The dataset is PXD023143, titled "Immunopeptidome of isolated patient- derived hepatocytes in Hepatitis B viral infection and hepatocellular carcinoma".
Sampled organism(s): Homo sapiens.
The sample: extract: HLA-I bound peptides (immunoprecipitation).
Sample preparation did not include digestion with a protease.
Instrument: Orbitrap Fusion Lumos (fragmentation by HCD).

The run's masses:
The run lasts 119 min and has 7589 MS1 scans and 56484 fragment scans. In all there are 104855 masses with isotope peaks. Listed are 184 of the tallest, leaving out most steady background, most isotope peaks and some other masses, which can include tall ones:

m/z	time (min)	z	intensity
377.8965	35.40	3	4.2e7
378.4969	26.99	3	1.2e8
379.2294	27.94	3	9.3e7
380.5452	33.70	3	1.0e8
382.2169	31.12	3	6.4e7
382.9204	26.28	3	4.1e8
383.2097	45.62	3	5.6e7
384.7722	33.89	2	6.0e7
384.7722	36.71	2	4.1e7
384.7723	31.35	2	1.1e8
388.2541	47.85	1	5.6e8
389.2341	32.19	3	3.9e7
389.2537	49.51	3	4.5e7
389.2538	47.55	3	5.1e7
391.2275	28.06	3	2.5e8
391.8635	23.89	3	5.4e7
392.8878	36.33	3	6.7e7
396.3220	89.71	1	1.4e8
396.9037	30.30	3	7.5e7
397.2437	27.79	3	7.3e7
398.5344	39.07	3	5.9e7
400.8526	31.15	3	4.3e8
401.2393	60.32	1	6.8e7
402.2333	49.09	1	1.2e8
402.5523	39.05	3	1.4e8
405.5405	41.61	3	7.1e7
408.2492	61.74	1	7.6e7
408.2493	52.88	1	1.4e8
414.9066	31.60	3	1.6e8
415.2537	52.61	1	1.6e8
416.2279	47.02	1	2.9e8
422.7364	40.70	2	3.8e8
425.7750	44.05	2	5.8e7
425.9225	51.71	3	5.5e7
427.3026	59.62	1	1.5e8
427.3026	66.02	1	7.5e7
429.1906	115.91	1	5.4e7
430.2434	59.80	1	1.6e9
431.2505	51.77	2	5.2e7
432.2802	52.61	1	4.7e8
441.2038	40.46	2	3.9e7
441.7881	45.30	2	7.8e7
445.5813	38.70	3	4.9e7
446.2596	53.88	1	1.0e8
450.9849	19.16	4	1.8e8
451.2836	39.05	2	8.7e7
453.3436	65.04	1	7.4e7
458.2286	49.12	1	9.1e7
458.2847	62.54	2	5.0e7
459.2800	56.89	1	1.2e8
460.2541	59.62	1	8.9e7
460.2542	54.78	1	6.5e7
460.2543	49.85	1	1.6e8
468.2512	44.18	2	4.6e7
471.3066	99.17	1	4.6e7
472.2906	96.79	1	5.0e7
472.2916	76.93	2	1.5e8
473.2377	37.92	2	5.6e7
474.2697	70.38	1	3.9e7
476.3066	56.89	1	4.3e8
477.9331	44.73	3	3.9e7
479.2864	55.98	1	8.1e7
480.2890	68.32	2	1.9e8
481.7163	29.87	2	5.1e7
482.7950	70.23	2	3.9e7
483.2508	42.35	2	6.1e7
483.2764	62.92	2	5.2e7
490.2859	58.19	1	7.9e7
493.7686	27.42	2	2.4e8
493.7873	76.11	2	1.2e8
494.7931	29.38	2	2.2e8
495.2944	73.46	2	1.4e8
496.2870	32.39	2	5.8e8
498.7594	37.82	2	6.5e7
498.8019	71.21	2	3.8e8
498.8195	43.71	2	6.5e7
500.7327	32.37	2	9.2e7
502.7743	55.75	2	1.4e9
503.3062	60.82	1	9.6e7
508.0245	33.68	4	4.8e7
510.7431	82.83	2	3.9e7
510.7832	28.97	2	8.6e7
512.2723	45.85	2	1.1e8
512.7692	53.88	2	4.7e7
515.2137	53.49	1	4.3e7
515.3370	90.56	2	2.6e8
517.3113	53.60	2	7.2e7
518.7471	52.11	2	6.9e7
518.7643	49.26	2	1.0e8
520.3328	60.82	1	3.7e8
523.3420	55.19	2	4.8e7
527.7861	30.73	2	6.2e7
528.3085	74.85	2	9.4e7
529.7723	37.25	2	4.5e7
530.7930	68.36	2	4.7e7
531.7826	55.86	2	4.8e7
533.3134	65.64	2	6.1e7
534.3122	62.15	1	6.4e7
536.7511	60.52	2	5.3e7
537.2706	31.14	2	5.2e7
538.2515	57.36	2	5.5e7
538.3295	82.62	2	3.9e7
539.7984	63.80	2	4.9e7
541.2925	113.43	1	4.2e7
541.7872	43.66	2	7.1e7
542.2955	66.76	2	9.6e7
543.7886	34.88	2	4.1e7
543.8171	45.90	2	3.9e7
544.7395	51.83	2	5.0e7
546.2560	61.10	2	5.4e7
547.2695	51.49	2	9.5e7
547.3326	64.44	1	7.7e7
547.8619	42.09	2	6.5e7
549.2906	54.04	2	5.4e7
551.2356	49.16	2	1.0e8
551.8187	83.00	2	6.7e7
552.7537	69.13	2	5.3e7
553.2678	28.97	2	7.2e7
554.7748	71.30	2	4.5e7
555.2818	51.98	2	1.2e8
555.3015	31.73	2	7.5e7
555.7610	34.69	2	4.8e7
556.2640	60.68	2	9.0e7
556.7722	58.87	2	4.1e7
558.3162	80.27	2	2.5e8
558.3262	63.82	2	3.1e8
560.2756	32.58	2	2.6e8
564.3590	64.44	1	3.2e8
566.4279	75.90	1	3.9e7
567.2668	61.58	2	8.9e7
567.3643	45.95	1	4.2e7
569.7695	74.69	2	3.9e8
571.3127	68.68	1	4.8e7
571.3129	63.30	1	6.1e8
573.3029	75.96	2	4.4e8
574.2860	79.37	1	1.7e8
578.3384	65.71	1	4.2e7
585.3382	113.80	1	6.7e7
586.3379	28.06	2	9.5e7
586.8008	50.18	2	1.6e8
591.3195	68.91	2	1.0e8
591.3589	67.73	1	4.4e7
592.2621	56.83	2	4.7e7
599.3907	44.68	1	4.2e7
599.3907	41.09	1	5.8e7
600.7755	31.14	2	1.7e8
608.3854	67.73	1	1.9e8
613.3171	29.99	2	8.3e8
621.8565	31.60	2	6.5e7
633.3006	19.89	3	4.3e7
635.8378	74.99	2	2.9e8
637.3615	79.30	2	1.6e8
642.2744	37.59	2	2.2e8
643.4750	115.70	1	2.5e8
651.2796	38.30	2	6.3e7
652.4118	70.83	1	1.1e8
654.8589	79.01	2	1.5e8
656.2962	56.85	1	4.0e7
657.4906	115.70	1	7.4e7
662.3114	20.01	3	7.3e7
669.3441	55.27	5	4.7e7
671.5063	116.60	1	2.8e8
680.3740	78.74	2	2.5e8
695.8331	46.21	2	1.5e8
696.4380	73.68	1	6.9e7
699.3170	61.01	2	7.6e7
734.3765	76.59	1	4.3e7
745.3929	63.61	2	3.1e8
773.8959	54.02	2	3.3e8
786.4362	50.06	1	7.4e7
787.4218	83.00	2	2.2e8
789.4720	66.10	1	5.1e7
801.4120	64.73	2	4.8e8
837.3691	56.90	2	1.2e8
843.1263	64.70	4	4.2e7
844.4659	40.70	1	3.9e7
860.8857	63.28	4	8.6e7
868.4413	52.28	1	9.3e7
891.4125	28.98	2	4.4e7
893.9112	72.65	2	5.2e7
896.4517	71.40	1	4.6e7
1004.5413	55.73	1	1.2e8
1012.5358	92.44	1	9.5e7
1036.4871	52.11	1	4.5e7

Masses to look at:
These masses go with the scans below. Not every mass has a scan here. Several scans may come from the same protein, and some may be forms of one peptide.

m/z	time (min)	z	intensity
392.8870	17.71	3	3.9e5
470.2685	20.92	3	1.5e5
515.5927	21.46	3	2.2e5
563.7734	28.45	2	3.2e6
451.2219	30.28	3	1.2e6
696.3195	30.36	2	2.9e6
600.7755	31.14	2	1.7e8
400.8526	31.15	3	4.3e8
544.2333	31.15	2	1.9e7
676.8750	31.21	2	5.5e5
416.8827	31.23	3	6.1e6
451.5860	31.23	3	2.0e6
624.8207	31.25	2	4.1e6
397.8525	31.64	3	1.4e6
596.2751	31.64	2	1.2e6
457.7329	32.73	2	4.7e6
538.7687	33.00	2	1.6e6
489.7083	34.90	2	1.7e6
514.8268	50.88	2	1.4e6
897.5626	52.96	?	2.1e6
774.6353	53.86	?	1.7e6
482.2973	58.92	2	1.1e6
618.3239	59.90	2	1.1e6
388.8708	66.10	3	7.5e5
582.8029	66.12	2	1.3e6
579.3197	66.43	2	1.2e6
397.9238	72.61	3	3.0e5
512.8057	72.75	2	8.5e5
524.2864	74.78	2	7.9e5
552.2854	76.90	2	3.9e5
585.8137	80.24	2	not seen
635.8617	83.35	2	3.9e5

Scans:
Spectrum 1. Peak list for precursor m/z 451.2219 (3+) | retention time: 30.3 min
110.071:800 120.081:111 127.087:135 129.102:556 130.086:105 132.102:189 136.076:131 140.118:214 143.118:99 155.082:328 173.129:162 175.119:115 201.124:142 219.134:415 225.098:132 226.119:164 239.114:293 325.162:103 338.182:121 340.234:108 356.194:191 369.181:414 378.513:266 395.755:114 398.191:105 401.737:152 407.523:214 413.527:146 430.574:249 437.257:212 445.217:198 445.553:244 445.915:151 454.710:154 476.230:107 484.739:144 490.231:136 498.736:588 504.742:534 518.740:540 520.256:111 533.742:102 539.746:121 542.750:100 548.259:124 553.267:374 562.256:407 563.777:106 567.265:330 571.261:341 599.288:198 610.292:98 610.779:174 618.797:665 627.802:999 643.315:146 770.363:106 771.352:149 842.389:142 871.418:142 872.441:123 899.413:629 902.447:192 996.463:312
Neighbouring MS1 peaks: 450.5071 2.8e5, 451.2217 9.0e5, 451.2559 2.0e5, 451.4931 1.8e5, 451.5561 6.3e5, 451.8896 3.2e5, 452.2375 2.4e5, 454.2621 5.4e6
Sequence: PGASHNRFEHSL
How sure: 99%
Source protein: Deoxynucleoside triphosphate triphosphohydrolase SAMHD1 (SAMHD1, Q9Y3Z3)
Fragment annotation: Imm-H = 110.071, Imm-F = 120.081, a_2 = 127.087, y_1 = 132.102, b_2 = 155.082, y_2-H2O = 201.124, y_2 = 219.134, int SH = 225.098, b_3 = 226.119, y_3-H2O = 338.182, y_3 = 356.194, precursor-H2O^3+ = 445.217, precursor-H2O^3+ 13C = 445.553, b_9^2+ = 498.736, y_8^2+ = 520.256, y_9^2+ = 563.777, b_10^2+ = 567.265, y_10^2+ = 599.288, b_11^2+ = 610.779, y_11-H2O^2+ = 618.797, y_11^2+ = 627.802, y_7 = 902.447, b_9 = 996.463

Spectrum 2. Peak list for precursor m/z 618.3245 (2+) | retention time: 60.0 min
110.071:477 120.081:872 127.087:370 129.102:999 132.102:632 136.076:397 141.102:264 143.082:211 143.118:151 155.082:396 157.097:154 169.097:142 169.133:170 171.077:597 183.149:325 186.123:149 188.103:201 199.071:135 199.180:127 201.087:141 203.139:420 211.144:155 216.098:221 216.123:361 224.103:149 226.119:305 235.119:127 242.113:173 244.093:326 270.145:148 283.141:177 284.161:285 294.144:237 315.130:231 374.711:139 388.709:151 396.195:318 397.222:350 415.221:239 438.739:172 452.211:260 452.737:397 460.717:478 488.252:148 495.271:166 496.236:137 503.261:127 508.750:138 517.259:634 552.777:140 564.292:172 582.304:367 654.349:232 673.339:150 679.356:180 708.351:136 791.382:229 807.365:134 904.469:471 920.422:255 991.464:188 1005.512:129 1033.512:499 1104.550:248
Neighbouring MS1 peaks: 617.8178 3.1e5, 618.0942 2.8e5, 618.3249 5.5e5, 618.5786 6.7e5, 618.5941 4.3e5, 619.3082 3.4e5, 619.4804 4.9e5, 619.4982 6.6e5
Sequence: LPFHSPPQEAL
How sure: 99%
Source protein: E3 ISG15--protein ligase HERC5 (HERC5, Q9UII4)
Fragment annotation: Imm-H = 110.071, Imm-F = 120.081, y_1 = 132.102, a_2 = 183.149, y_2 = 203.139, b_2 = 211.144, b_7^2+ = 388.709, int PPQE = 452.211, b_8^2+ = 452.737, b_4 = 495.271, b_9-NH3^2+ = 508.750, b_9^2+ = 517.259, b_10^2+ = 552.777, b_5-H2O = 564.292, b_5 = 582.304, y_6 = 654.349, b_6 = 679.356, b_8 = 904.469, a_9 = 1005.512, b_9 = 1033.512, b_10 = 1104.550

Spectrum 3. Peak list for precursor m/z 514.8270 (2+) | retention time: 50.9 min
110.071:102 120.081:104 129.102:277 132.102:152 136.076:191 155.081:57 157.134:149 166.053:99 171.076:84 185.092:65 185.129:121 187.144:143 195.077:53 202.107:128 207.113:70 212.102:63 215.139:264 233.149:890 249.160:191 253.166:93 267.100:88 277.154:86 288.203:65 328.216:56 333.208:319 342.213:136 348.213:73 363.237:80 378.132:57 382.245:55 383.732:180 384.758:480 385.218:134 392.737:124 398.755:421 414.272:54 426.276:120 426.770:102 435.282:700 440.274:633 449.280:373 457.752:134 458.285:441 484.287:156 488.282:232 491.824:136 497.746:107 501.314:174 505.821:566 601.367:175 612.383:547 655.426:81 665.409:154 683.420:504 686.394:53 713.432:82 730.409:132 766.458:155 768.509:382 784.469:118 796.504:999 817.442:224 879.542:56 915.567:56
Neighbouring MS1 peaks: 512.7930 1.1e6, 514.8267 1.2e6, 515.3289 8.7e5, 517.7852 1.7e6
Sequence: LRDVKALTL
How sure: 99%
Source protein: Store-operated calcium entry-associated regulatory factor (SARAF, Q96BY9)
Fragment annotation: y_1 = 132.102, int AL-CO = 157.134, int AL = 185.129, y_2-H2O = 215.139, y_2 = 233.149, b_2-NH3 = 253.166, b_6-H2O^2+ = 333.208, b_6^2+ = 342.213, b_3 = 385.218, b_7^2+ = 398.755, int KALT = 414.272, b_8-H2O^2+ = 440.274, b_8^2+ = 449.280, y_8^2+ = 458.285, b_4 = 484.287, precursor-H2O^2+ = 505.821, b_5 = 612.383, a_6 = 655.426, b_6-H2O = 665.409, b_6 = 683.420, a_7 = 768.509, b_7 = 796.504, b_8-H2O = 879.542, y_8 = 915.567

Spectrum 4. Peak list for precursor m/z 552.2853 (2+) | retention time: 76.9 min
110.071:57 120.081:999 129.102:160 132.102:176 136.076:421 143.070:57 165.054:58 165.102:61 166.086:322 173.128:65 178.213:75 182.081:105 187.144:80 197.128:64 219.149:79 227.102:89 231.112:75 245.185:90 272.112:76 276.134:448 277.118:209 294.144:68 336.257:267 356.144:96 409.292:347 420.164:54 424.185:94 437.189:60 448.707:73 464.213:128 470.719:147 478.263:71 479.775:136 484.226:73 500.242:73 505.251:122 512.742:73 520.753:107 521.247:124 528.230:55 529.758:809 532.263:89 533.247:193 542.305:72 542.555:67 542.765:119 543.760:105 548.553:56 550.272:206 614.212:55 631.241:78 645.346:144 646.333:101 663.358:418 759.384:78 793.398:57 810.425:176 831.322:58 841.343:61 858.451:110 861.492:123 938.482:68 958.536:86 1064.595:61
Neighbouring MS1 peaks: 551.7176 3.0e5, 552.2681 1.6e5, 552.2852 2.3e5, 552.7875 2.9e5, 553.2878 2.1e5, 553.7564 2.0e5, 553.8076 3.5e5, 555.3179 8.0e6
Sequence: QHNGIIFQF
How sure: 99%
Source protein: eIF-2-alpha kinase GCN2 (EIF2AK4, Q9P2K8)
Fragment annotation: Imm-H = 110.071, Imm-F = 120.081, y_1 = 166.086, y_2-H2O = 276.134, y_2-NH3 = 277.118, y_2 = 294.144, b_4-NH3 = 420.164, y_3-NH3 = 424.185, b_4 = 437.189, b_5-H2O = 532.263, b_5-NH3 = 533.247, b_5 = 550.272, b_6-H2O = 645.346, b_6-NH3 = 646.333, b_6 = 663.358, b_7-NH3 = 793.398, b_7 = 810.425, b_8 = 938.482

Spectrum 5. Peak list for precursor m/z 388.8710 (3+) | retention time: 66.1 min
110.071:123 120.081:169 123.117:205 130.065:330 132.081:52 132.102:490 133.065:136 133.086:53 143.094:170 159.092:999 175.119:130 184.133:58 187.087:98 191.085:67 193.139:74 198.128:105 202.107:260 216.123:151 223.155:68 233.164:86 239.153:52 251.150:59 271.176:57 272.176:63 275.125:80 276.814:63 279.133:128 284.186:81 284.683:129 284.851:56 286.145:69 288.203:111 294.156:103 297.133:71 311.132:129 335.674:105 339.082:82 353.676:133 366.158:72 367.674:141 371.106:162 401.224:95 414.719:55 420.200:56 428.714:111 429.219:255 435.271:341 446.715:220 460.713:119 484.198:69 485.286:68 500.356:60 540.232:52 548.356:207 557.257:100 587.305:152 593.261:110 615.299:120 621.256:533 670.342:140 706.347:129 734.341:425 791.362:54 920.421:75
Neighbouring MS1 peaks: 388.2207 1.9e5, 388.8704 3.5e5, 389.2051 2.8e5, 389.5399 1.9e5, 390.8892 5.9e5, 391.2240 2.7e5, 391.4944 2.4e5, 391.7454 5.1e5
Sequence: M(+15.99)AQHHLWIL
How sure: 98%
Source protein: SLAM family member 5 (CD84, Q9UIB8)
Fragment annotation: Imm-H = 110.071, y_1 = 132.102, Imm-W = 159.092, a_2 = 191.085, b_5^2+ = 311.132, b_6^2+ = 367.674, b_4-CH4SO = 420.200, b_7^2+ = 460.713, b_4 = 484.198, b_5-CH4SO = 557.257, a_5 = 593.261, b_5 = 621.256, b_6-CH4SO = 670.342, a_6 = 706.347, b_6 = 734.341, b_7 = 920.421

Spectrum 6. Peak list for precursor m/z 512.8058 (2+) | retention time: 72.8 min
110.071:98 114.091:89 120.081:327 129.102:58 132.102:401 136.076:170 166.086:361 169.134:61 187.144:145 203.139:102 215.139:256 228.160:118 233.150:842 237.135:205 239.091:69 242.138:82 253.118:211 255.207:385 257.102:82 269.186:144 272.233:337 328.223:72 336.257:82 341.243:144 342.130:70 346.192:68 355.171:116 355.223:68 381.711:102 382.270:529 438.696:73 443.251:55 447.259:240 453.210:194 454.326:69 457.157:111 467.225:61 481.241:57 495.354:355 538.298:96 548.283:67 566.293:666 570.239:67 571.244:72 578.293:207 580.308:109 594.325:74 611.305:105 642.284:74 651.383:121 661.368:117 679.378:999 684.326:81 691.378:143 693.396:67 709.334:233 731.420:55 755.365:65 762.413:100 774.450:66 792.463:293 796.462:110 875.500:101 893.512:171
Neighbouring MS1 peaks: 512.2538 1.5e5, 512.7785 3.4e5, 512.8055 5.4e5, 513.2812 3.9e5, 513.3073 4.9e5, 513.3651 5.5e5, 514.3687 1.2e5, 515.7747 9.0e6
Sequence: VHSEIIITL
How sure: 99%
Source protein: Trafficking protein particle complex subunit 11 (TRAPPC11, Q7Z392)
Fragment annotation: Imm-H = 110.071, y_1-H2O = 114.091, y_1 = 132.102, y_2-H2O = 215.139, y_2 = 233.150, b_2 = 237.135, y_3-H2O = 328.223, int SEII = 443.251, b_8^2+ = 447.259, b_4 = 453.210, int HSEI = 467.225, a_5 = 538.298, b_5-H2O = 548.283, b_5 = 566.293, a_6 = 651.383, b_6-H2O = 661.368, b_6 = 679.378, b_7-H2O = 774.450, b_7 = 792.463, b_8-H2O = 875.500, b_8 = 893.512

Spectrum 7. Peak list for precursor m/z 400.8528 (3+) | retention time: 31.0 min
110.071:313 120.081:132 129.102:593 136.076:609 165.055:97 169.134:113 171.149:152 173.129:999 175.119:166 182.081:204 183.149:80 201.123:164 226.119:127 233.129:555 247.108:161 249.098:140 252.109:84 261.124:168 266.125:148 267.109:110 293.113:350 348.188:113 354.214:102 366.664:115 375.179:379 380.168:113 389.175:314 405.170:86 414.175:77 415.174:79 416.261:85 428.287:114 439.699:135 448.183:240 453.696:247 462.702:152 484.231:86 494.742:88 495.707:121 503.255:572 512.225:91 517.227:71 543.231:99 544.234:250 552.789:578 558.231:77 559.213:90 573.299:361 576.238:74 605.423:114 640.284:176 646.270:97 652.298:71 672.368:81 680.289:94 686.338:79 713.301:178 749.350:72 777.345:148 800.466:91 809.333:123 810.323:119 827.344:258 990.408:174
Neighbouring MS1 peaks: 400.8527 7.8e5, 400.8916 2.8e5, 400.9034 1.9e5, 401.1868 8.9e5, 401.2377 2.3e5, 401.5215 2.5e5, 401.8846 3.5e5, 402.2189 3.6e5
Sequence: LPYNHQHEY
How sure: 99%
Source protein: Acyl-CoA 6-desaturase (FADS2, O95864)
Fragment annotation: Imm-H = 110.071, Imm-Y = 136.076, y_1 = 182.081, a_2 = 183.149, y_2-H2O = 293.113, int NHQ = 380.168, y_6-H2O^2+ = 405.170, y_6^2+ = 414.175, int YNH = 415.174, y_3 = 448.183, y_7^2+ = 495.707, int PYNH = 512.225, int NHQH = 517.227, int YNHQ = 543.231, y_8^2+ = 544.234, y_4-H2O = 558.231, y_4-NH3 = 559.213, y_4 = 576.238, int PYNHQ = 640.284, y_5 = 713.301, int PYNHQH = 777.345, y_6-H2O = 809.333, y_6-NH3 = 810.323, y_6 = 827.344, y_7 = 990.408

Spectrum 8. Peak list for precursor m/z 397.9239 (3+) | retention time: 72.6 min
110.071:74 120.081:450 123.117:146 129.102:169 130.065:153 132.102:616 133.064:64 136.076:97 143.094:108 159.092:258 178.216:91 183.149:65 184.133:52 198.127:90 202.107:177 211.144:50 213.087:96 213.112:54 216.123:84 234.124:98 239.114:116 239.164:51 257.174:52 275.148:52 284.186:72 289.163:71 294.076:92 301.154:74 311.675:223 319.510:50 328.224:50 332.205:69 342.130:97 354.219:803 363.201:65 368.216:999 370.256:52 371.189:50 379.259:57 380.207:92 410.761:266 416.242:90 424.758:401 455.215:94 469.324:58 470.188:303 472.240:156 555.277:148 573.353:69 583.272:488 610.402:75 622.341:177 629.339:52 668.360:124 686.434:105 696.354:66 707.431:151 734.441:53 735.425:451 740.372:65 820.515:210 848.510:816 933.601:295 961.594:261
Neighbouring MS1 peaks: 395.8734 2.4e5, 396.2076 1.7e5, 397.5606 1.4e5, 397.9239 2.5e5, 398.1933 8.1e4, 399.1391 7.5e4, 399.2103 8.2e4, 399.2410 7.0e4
Sequence: THIRNILIVL
How sure: 99%
Source protein: THO complex subunit 2 (THOC2, Q8NI27)
Fragment annotation: Imm-H = 110.071, y_1 = 132.102, b_2 = 239.114, b_5^2+ = 311.675, b_6^2+ = 368.216, b_7-NH3^2+ = 416.242, b_7^2+ = 424.758, b_5 = 622.341, a_6 = 707.431, b_6 = 735.425, a_7 = 820.515, b_7 = 848.510, a_8 = 933.601, b_8 = 961.594

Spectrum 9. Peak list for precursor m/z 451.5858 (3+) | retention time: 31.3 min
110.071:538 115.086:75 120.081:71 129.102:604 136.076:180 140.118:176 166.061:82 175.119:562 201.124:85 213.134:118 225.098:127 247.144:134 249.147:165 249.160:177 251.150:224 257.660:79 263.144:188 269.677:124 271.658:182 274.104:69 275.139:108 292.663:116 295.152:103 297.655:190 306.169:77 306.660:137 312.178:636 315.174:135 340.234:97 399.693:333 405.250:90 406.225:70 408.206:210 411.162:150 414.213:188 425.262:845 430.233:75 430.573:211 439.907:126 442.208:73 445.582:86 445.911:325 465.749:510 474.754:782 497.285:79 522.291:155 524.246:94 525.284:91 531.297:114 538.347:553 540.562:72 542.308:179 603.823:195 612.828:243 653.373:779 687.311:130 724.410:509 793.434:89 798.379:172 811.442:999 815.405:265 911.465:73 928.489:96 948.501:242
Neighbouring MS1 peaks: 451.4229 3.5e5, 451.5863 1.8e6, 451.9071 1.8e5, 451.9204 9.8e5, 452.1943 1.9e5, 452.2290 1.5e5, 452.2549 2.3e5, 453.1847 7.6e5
Sequence: KYIHSADIIHR
How sure: 99%
Source protein: Mitogen-activated protein kinase 14 (MAPK14, Q16539)
Fragment annotation: Imm-H = 110.071, Imm-Y = 136.076, y_1 = 175.119, y_3^2+ = 213.134, int HS = 225.098, int IH = 251.150, b_4-NH3^2+ = 263.144, y_4^2+ = 269.677, b_4^2+ = 271.658, int SAD = 274.104, b_2-NH3 = 275.139, y_2-NH3 = 295.152, b_5-H2O^2+ = 306.169, b_5-NH3^2+ = 306.660, y_2 = 312.178, b_5^2+ = 315.174, b_7-NH3^2+ = 399.693, b_3 = 405.250, y_7^2+ = 406.225, b_7^2+ = 408.206, int HSAD = 411.162, int YIH = 414.213, y_3 = 425.262, precursor-H2O^3+ = 445.582, precursor-NH3^3+ = 445.911, y_8-H2O^2+ = 465.749, y_8^2+ = 474.754, y_9-H2O^2+ = 522.291, b_4-NH3 = 525.284, y_9^2+ = 531.297, y_4 = 538.347, b_4 = 542.308, y_10-H2O^2+ = 603.823, y_10^2+ = 612.828, y_5 = 653.373, y_6 = 724.410, y_7-H2O = 793.434, b_7-NH3 = 798.379, y_7 = 811.442, b_7 = 815.405, b_8-NH3 = 911.465, b_8 = 928.489, y_8 = 948.501

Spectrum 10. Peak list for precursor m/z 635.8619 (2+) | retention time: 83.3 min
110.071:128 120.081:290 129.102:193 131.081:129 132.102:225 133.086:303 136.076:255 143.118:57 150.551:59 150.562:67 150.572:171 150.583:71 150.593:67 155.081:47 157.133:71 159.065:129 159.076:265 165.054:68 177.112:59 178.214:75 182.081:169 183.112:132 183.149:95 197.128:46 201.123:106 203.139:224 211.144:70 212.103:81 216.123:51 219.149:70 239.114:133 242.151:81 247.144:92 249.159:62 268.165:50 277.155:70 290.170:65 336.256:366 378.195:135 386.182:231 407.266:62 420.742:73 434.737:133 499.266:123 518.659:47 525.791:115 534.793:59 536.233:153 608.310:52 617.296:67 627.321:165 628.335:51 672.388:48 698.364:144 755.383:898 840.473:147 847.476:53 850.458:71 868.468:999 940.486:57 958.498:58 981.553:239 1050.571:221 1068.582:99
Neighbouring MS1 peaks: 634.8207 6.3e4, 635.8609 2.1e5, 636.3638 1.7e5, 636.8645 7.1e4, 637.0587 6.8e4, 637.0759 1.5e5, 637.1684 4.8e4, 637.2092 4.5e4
Sequence: THFIQAGLLSAL
How sure: 99%
Source protein: Bax inhibitor 1 (TMBIM6, P55061)
Fragment annotation: Imm-H = 110.071, Imm-F = 120.081, int SA-CO = 131.081, y_1 = 132.102, int SA = 159.076, int LS-H2O = 183.112, int LS = 201.123, y_2 = 203.139, b_2 = 239.114, int IQ = 242.151, y_3 = 290.170, b_7^2+ = 378.195, b_3 = 386.182, b_8^2+ = 434.737, b_4 = 499.266, b_10-H2O^2+ = 525.791, b_10^2+ = 534.793, b_5 = 627.321, b_6 = 698.364, b_7 = 755.383, a_8 = 840.473, b_8-H2O = 850.458, b_8 = 868.468, b_9 = 981.553, b_10-H2O = 1050.571, b_10 = 1068.582

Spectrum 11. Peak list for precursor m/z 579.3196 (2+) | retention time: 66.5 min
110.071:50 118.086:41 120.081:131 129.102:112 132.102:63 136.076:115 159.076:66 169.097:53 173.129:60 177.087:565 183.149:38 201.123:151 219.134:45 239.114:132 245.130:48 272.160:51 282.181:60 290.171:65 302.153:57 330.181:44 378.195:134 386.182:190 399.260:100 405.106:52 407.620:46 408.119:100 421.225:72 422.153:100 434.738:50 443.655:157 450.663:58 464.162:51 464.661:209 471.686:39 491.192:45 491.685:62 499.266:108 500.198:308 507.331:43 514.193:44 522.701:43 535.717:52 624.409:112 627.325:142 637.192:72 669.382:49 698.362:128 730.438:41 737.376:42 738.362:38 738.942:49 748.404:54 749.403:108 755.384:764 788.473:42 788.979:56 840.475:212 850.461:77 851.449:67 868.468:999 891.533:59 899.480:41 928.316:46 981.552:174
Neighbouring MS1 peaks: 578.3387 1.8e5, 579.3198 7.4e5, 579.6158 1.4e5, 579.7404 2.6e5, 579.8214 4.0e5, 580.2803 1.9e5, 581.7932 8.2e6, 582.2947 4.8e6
Against scan 10, this peptide measures about 113.08 Da lighter. Shared peaks include scan 10's b_4, b_5, b_6, b_7, b_7^2+, b_8, b_8^2+ and b_9. Moved by the same mass: scan 10's y_3 to 177.087 (y_2 here).
Sequence: THFIQAGLLSA
How sure: 99%
Source protein: Bax inhibitor 1 (TMBIM6, P55061)
Fragment annotation: Imm-H = 110.071, Imm-F = 120.081, y_2-H2O = 159.076, int LS-CO = 173.129, y_2 = 177.087, int LS = 201.123, b_2 = 239.114, y_3-H2O = 272.160, y_3 = 290.171, b_7^2+ = 378.195, b_3 = 386.182, b_8^2+ = 434.738, b_4 = 499.266, b_5 = 627.325, b_6 = 698.362, b_7-H2O = 737.376, b_7-NH3 = 738.362, b_7 = 755.384, a_8 = 840.475, b_8-H2O = 850.461, b_8-NH3 = 851.449, b_8 = 868.468, b_9 = 981.552

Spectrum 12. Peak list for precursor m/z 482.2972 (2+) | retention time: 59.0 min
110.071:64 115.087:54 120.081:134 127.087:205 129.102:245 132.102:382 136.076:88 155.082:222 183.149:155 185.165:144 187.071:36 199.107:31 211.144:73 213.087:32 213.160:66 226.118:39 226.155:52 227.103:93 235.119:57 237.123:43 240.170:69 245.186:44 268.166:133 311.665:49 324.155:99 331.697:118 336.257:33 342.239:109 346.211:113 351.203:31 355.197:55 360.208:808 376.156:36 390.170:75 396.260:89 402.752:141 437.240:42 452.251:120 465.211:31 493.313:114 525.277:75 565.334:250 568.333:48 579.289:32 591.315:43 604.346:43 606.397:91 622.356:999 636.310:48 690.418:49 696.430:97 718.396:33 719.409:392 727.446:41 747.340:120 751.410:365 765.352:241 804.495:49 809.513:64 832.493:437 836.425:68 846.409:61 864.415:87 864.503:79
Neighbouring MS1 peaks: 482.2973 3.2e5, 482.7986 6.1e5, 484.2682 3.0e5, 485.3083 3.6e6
Sequence: GPIKPEPIL
How sure: 99%
Source protein: Chromodomain-helicase-DNA-binding protein 8 (CHD8, Q9HCK8)
Fragment annotation: a_2 = 127.087, y_1 = 132.102, b_2 = 155.082, int PI-CO = 183.149, int PE-CO = 199.107, int PI = 211.144, int KP = 226.155, int PE = 227.103, a_3 = 240.170, y_2 = 245.186, b_3 = 268.166, int PEP = 324.155, y_3 = 342.239, b_7-H2O^2+ = 351.203, int KPE = 355.197, b_7^2+ = 360.208, b_4 = 396.260, int PEPI = 437.240, int KPEP = 452.251, b_5 = 493.313, int PIKPE = 565.334, y_5 = 568.333, b_6-H2O = 604.346, b_6 = 622.356, y_6 = 696.430, b_7 = 719.409, a_8 = 804.495, y_7 = 809.513, b_8 = 832.493

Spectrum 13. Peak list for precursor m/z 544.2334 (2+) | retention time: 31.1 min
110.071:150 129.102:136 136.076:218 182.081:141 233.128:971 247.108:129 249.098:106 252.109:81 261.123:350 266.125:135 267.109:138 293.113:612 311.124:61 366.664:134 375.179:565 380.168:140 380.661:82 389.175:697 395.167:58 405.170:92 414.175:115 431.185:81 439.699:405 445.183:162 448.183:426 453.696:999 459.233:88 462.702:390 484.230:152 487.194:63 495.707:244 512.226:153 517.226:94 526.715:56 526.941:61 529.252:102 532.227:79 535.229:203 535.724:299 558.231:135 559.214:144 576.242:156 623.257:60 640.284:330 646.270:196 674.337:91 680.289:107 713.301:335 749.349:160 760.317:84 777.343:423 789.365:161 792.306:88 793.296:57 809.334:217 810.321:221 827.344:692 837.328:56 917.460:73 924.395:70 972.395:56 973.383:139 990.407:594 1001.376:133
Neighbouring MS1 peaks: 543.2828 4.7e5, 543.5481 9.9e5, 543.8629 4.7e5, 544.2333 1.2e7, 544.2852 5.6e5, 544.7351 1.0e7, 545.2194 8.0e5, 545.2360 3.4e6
Compared with scan 7, the neutral mass is about 113.08 Da lighter. The peaks in common include scan 7's y_1, y_3, y_4, y_5, y_6, y_6^2+, y_7 and y_7^2+.
Sequence: PYNHQHEY
How sure: 99%
Source protein: Acyl-CoA 6-desaturase (FADS2, O95864)
Fragment annotation: Imm-H = 110.071, Imm-Y = 136.076, y_1 = 182.081, a_2 = 233.128, int HE-H2O = 249.098, int NH = 252.109, b_2 = 261.123, int HQ = 266.125, int HE = 267.109, y_2-H2O = 293.113, y_2 = 311.124, b_6-H2O^2+ = 380.168, b_6-NH3^2+ = 380.661, b_6^2+ = 389.175, int QHE = 395.167, y_6-H2O^2+ = 405.170, y_6^2+ = 414.175, b_7-NH3^2+ = 445.183, y_3 = 448.183, b_7^2+ = 453.696, a_4 = 484.230, y_7-NH3^2+ = 487.194, y_7^2+ = 495.707, b_4 = 512.226, int NHQH = 517.226, int HQHE = 532.227, precursor-H2O^2+ = 535.229, precursor-NH3^2+ = 535.724, y_4-H2O = 558.231, y_4-NH3 = 559.214, y_4 = 576.242, b_5-NH3 = 623.257, b_5 = 640.284, y_5 = 713.301, a_6 = 749.349, b_6-NH3 = 760.317, b_6 = 777.343, y_6-H2O = 809.334, y_6-NH3 = 810.321, y_6 = 827.344, y_7-H2O = 972.395, y_7-NH3 = 973.383, y_7 = 990.407

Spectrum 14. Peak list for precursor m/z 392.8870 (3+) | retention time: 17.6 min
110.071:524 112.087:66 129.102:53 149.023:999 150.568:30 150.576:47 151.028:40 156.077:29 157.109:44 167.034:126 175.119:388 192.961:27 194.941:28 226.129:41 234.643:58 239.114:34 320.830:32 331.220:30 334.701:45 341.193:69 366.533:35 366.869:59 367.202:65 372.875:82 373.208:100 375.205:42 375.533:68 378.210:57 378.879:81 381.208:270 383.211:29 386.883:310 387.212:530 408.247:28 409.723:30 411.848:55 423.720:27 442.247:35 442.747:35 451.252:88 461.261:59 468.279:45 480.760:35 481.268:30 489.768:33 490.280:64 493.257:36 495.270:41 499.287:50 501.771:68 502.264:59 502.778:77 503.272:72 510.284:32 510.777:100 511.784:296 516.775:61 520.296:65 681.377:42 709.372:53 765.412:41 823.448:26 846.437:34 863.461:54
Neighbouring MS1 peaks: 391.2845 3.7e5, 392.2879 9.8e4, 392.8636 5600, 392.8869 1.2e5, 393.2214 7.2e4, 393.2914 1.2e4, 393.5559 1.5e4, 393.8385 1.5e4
Sequence: HTRNSLHRR
How sure: 99%
Source protein: Deoxynucleoside triphosphate triphosphohydrolase SAMHD1 (SAMHD1, Q9Y3Z3)
Fragment annotation: Imm-H = 110.071, Imm-R-NH3 = 112.087, y_1-H2O = 157.109, y_1 = 175.119, y_3-NH3^2+ = 226.129, y_3^2+ = 234.643, b_2 = 239.114, y_2 = 331.220, y_5^2+ = 334.701, y_6-NH3^2+ = 383.211, precursor-H2O^3+ = 386.883, precursor-NH3^3+ = 387.212, b_7^2+ = 423.720, y_3-NH3 = 451.252, y_7-NH3^2+ = 461.261, y_3 = 468.279, b_8-NH3^2+ = 493.257, b_8^2+ = 501.771, y_8-NH3^2+ = 511.784, y_8^2+ = 520.296, a_6 = 681.377, b_6 = 709.372, y_6-NH3 = 765.412, b_7 = 846.437

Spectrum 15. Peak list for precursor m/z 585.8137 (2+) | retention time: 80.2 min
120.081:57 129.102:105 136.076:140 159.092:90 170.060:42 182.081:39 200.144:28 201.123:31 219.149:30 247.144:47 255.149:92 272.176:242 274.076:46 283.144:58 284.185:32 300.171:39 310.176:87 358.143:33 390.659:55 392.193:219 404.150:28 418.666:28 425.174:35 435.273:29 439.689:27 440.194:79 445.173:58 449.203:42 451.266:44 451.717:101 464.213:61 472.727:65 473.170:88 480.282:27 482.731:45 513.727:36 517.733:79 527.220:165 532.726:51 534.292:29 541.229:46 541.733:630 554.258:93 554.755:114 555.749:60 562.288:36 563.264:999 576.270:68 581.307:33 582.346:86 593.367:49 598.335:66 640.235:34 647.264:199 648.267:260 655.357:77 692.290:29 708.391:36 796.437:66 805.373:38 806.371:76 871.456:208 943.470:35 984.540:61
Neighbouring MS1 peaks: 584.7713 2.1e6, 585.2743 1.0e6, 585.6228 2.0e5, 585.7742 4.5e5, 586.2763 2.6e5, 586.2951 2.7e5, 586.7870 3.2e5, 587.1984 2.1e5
Sequence: WIYDLGIKY
How sure: 99%
Source protein: Carboxypeptidase B2 (CPB2, Q96IY4)
Fragment annotation: Imm-Y = 136.076, Imm-W = 159.092, y_1 = 182.081, a_2 = 272.176, b_2 = 300.171, y_2 = 310.176, y_4 = 480.282, y_5 = 593.367, y_6 = 708.391, y_7 = 871.456, y_8 = 984.540

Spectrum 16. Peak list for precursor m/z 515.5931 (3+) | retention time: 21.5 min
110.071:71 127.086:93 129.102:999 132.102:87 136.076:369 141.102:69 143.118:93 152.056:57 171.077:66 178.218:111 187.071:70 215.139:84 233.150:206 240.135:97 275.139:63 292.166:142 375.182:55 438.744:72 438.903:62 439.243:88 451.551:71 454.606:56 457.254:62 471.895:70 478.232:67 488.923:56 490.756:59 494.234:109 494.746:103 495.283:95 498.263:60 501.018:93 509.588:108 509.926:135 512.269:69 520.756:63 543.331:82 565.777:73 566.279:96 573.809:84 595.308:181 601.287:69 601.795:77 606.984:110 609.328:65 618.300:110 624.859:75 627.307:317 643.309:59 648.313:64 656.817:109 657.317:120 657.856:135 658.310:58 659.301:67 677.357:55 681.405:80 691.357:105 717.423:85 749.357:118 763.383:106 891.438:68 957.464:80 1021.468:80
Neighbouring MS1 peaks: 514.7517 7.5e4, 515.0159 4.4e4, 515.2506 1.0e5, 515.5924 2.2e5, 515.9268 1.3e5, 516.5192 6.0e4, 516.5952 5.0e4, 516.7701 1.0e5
Sequence: YKSM(+15.99)KGAGTDEKTL
How sure: 90%
Source protein: Annexin A6 (ANXA6, P08133)
Fragment annotation: y_1 = 132.102, Imm-Y = 136.076, y_2-H2O = 215.139, y_2 = 233.150, b_2-NH3 = 275.139, b_2 = 292.166, precursor-H2O^3+ = 509.588, precursor-H2O^3+ 13C = 509.926, y_12-CH4SO^2+ = 595.308, y_12-H2O^2+ = 618.300, y_12^2+ = 627.307, b_12^2+ = 656.817, b_12^2+ 13C = 657.317, y_13^2+ = 691.357, y_7 = 763.383, y_9 = 891.438

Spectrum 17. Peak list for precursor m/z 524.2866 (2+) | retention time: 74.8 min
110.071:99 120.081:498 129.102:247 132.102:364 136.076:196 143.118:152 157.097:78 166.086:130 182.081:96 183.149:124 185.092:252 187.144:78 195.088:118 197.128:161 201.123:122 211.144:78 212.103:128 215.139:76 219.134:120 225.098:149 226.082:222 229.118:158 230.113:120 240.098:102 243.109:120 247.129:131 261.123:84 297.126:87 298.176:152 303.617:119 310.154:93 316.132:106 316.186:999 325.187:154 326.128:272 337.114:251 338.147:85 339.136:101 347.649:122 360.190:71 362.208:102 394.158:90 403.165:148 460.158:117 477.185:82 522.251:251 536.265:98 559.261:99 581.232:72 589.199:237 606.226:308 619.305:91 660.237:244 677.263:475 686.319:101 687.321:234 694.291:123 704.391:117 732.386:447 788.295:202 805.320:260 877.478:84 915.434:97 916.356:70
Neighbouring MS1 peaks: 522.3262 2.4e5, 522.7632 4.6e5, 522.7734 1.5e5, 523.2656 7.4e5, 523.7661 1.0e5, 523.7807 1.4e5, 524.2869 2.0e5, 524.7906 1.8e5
Sequence: GHMPVPIPSL
How sure: 99%
Source protein: ETS domain-containing protein Elk-3 (ELK3, P41970)
Fragment annotation: Imm-H = 110.071, y_1 = 132.102, b_2 = 195.088, y_2-H2O = 201.123, y_2 = 219.134, y_3-H2O = 298.176, b_6^2+ = 310.154, y_3 = 316.186, b_3 = 326.128, b_5 = 522.251, b_6 = 619.305, a_7 = 704.391, b_7 = 732.386

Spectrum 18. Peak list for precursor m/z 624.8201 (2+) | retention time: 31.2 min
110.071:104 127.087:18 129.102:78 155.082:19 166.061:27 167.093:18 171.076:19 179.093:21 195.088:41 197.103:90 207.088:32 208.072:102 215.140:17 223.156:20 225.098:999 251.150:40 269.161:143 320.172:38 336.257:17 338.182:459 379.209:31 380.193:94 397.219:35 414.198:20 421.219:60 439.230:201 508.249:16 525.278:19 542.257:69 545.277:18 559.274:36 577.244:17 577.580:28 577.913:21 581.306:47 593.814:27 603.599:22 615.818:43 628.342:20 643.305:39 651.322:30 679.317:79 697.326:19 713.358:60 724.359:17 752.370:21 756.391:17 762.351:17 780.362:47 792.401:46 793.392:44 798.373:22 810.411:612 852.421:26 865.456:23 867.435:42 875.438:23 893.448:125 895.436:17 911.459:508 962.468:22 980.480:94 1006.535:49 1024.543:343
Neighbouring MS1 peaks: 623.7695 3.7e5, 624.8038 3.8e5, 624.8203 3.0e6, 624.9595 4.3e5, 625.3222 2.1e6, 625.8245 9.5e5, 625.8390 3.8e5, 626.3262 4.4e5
Sequence: SHITPSTQQHL
How sure: 99%
Source protein: Bax inhibitor 1 (TMBIM6, P55061)
Fragment annotation: Imm-H = 110.071, a_2 = 197.103, b_2-H2O = 207.088, int IT = 215.140, b_2 = 225.098, y_2-H2O = 251.150, y_2 = 269.161, b_3-H2O = 320.172, b_3 = 338.182, y_3-H2O = 379.209, y_3-NH3 = 380.193, y_3 = 397.219, int PSTQ = 414.198, b_4-H2O = 421.219, b_4 = 439.230, y_4-NH3 = 508.249, y_4 = 525.278, int PSTQQ = 542.257, b_10^2+ = 559.274, y_10^2+ = 581.306, precursor-H2O^2+ = 615.818, int PSTQQH = 679.317, y_6 = 713.358, b_7 = 724.359, y_7-H2O = 792.401, y_7-NH3 = 793.392, y_7 = 810.411, b_8 = 852.421, y_8-H2O = 893.448, y_8 = 911.459, b_9-H2O = 962.468, b_9 = 980.480, y_9-H2O = 1006.535, y_9 = 1024.543

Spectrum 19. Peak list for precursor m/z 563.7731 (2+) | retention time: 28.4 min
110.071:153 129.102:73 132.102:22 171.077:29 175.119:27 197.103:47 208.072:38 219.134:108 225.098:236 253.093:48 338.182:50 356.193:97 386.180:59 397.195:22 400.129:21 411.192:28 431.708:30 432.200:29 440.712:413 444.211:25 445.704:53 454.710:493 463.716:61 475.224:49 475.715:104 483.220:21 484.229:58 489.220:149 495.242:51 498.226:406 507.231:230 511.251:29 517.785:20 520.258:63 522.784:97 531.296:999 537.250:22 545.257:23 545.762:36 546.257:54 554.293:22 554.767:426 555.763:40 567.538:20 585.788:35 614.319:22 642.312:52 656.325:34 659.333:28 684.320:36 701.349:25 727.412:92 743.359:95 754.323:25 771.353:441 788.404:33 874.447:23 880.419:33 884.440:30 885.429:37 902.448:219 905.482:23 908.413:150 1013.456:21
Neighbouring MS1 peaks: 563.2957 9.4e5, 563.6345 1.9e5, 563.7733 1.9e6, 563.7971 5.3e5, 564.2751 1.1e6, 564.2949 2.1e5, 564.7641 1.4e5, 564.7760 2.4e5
Against scan 1, the neutral mass is about 225.11 Da lighter. Shared peaks include scan 1's y_1, y_2, y_3, y_7 and y_8^2+. Moved by the same mass, divided by the ion's charge: that scan's b_9 to 771.353 (b_6 here), b_9^2+ to 386.180 (b_6^2+ here), b_10^2+ to 454.710 (b_7^2+ here), b_11^2+ to 498.226 (b_8^2+ here).
Sequence: SHNRFEHSL
How sure: 99%
Source protein: Deoxynucleoside triphosphate triphosphohydrolase SAMHD1 (SAMHD1, Q9Y3Z3)
Fragment annotation: Imm-H = 110.071, y_1 = 132.102, a_2 = 197.103, y_2 = 219.134, b_2 = 225.098, y_3-H2O = 338.182, y_3 = 356.193, b_6^2+ = 386.180, b_7-H2O^2+ = 445.704, b_7^2+ = 454.710, b_8-H2O^2+ = 489.220, b_4 = 495.242, b_8^2+ = 498.226, y_8-H2O^2+ = 511.251, y_8^2+ = 520.258, precursor-H2O^2+ = 554.767, a_5 = 614.319, b_5 = 642.312, a_6 = 743.359, b_6-NH3 = 754.323, b_6 = 771.353, y_6 = 788.404, a_7 = 880.419, y_7-H2O = 884.440, y_7-NH3 = 885.429, y_7 = 902.448, b_7 = 908.413

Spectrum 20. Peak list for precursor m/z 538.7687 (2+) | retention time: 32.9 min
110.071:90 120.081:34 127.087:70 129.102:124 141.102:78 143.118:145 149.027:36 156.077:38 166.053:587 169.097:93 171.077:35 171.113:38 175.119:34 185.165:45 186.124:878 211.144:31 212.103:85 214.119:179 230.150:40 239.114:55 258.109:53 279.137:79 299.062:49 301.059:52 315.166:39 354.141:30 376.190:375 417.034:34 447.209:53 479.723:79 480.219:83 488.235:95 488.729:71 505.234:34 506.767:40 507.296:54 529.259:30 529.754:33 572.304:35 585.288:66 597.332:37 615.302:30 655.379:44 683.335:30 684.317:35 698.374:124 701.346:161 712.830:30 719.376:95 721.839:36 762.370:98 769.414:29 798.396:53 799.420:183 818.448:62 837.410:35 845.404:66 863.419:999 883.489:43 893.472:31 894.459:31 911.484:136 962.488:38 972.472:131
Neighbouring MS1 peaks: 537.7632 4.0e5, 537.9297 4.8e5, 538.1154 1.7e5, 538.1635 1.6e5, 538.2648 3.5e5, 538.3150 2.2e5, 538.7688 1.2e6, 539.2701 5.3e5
Sequence: NVTKEEPLM(+15.99)
How sure: 99%
Source protein: RNA polymerase II-associated protein 1 (RPAP1, Q9BWH6)
Fragment annotation: y_1 = 166.053, a_2 = 186.124, int PL = 211.144, b_2 = 214.119, int TK = 230.150, y_2 = 279.137, b_3 = 315.166, y_3 = 376.190, int TKEE = 488.235, y_4 = 505.234, precursor-CH4SO^2+ = 506.767, b_5 = 572.304, b_6-H2O = 683.335, b_6-NH3 = 684.317, y_6-CH4SO = 698.374, b_6 = 701.346, y_6 = 762.370, b_7 = 798.396, y_7-CH4SO = 799.420, y_7-H2O = 845.404, y_7 = 863.419, a_8 = 883.489, b_8-H2O = 893.472, b_8-NH3 = 894.459, b_8 = 911.484, y_8 = 962.488

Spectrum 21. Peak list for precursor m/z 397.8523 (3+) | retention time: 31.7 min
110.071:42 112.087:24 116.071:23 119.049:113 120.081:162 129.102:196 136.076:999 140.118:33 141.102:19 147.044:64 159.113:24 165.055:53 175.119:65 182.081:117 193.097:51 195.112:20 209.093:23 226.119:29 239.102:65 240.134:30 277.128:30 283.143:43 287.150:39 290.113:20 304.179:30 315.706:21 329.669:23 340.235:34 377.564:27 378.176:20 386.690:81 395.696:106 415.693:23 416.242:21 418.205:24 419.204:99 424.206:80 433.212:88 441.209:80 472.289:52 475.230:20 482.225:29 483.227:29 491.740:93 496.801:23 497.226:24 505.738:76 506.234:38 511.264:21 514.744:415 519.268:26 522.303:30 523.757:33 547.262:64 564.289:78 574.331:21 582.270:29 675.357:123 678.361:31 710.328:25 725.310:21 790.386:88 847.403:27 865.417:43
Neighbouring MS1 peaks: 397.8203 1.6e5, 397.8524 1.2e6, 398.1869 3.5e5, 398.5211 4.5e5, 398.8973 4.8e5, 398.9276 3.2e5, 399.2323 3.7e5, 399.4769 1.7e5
Sequence: YFRDQKDGY
How sure: 99%
Source protein: Eukaryotic translation initiation factor 3 subunit C-like protein (EIF3CL, B5ME19) (or a close relative)
Fragment annotation: Imm-R-NH3 = 112.087, Imm-F = 120.081, Imm-Y = 136.076, y_1 = 182.081, y_2 = 239.102, a_2 = 283.143, int FR = 304.179, int FRD = 419.204, y_7^2+ = 441.209, y_4 = 482.225, b_8-NH3^2+ = 497.226, b_8^2+ = 505.738, y_8-NH3^2+ = 506.234, y_8^2+ = 514.744, int FRDQ = 547.262, b_4 = 582.270, b_5 = 710.328, y_6 = 725.310

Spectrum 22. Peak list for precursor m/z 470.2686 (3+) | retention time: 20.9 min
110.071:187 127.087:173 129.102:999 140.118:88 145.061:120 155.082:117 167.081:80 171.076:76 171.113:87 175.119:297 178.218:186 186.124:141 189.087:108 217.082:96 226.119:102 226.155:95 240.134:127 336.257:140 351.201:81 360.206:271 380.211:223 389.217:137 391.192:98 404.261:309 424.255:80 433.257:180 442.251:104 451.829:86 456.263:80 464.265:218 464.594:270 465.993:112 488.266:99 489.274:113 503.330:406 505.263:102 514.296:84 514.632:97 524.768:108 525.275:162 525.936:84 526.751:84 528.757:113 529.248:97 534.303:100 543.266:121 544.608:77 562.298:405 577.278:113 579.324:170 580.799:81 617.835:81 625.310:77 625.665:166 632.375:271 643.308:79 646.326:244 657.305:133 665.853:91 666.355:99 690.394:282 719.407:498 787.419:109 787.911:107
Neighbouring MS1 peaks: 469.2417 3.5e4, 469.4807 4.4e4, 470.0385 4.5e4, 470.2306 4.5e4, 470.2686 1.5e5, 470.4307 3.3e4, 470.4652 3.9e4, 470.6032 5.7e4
Sequence: RYLEKSEVTKR
How sure: 99%
Source protein: X-linked interleukin-1 receptor accessory protein-like 2 (IL1RAPL2, Q9NP60)
Fragment annotation: y_1 = 175.119, y_6-H2O^2+ = 351.201, y_6^2+ = 360.206, b_6-H2O^2+ = 380.211, b_6^2+ = 389.217, y_3 = 404.261, y_7^2+ = 424.255, b_3 = 433.257, precursor-H2O^3+ = 464.265, precursor-NH3^3+ = 464.594, y_4 = 503.330, a_4 = 534.303, b_4 = 562.298, y_5 = 632.375, b_5 = 690.394, y_6 = 719.407

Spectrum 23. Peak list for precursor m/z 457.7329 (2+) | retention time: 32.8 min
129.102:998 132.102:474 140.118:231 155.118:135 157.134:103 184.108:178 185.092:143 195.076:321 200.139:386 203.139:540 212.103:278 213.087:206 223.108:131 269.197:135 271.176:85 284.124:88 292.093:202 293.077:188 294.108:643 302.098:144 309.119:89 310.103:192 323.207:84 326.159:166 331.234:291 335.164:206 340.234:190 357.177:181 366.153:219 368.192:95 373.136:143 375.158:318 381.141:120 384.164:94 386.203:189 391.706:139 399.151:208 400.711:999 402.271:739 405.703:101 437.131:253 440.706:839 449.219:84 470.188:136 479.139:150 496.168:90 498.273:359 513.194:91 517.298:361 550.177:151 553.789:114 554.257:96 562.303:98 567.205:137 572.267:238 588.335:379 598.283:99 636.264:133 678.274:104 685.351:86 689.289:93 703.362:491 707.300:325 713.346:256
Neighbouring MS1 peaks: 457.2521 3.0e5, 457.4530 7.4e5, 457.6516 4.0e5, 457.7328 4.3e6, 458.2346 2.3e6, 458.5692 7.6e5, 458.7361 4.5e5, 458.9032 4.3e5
Sequence: NPDADAKAL
How sure: 99%
Source protein: Annexin A6 (ANXA6, P08133)
Fragment annotation: y_1 = 132.102, a_2 = 184.108, b_2-NH3 = 195.076, y_2 = 203.139, b_2 = 212.103, int AKA = 271.176, int PDA = 284.124, int DAD = 302.098, b_3-H2O = 309.119, b_3-NH3 = 310.103, y_3 = 331.234, int DADA = 373.136, b_4-NH3 = 381.141, int ADAK = 386.203, y_8-H2O^2+ = 391.706, int PDAD = 399.151, y_8^2+ = 400.711, y_4 = 402.271, precursor-NH3^2+ = 449.219, int PDADA = 470.188, b_5-NH3 = 496.168, b_5 = 513.194, y_5 = 517.298, b_6-NH3 = 567.205, y_6 = 588.335, int PDADAK = 598.283, y_7-H2O = 685.351, y_7 = 703.362

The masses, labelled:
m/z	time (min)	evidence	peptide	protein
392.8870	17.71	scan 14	HTRNSLHRR	SAMHD1
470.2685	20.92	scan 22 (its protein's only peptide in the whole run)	RYLEKSEVTKR	IL1RAPL2 (rests on one peptide)
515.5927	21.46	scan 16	YKSM(+15.99)KGAGTDEKTL	ANXA6
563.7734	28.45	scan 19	SHNRFEHSL	SAMHD1
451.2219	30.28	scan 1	PGASHNRFEHSL	SAMHD1
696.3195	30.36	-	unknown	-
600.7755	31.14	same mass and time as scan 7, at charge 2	LPYNHQHEY	FADS2
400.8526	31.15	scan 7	LPYNHQHEY	FADS2
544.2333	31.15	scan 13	PYNHQHEY	FADS2
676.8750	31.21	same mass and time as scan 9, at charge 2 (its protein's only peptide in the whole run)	KYIHSADIIHR	MAPK14 (rests on one peptide)
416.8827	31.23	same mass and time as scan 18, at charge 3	SHITPSTQQHL	TMBIM6
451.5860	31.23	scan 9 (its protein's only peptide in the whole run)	KYIHSADIIHR	MAPK14 (rests on one peptide)
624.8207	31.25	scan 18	SHITPSTQQHL	TMBIM6
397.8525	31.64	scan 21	YFRDQKDGY	EIF3CL (or a close relative)
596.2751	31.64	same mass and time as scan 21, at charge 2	YFRDQKDGY	EIF3CL (or a close relative)
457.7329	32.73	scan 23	NPDADAKAL	ANXA6
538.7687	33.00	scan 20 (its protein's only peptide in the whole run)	NVTKEEPLM(+15.99)	RPAP1 (rests on one peptide)
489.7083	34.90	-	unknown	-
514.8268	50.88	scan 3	LRDVKALTL	SARAF
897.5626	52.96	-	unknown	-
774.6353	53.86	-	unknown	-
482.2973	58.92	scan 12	GPIKPEPIL	CHD8
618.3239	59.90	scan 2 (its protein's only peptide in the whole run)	LPFHSPPQEAL	HERC5 (rests on one peptide)
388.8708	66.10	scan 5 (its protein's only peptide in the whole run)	M(+15.99)AQHHLWIL	CD84 (rests on one peptide)
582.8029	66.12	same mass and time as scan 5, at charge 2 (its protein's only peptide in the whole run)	M(+15.99)AQHHLWIL	CD84 (rests on one peptide)
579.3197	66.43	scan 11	THFIQAGLLSA	TMBIM6
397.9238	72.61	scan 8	THIRNILIVL	THOC2
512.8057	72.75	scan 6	VHSEIIITL	TRAPPC11
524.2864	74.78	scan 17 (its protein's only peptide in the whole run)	GHMPVPIPSL	ELK3 (rests on one peptide)
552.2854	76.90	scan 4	QHNGIIFQF	EIF2AK4
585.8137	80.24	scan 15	WIYDLGIKY	CPB2
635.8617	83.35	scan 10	THFIQAGLLSAL	TMBIM6

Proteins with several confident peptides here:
- Scans 1, 14 and 19: 3 peptides of Deoxynucleoside triphosphate triphosphohydrolase SAMHD1 (SAMHD1, Q9Y3Z3). These scans cover residues 158-169 and 364-372 of its 626 residues.
- Scans 7 and 13: 2 peptides of Acyl-CoA 6-desaturase (FADS2, O95864). These scans cover residues 257-265 of its 444 residues.
- Scans 10, 11 and 18: 3 peptides of Bax inhibitor 1 (TMBIM6, P55061). These scans cover residues 17-27 and 51-62 of its 237 residues.
- Scans 16 and 23: 2 peptides of Annexin A6 (ANXA6, P08133). These scans cover residues 364-372 and 609-622 of its 673 residues.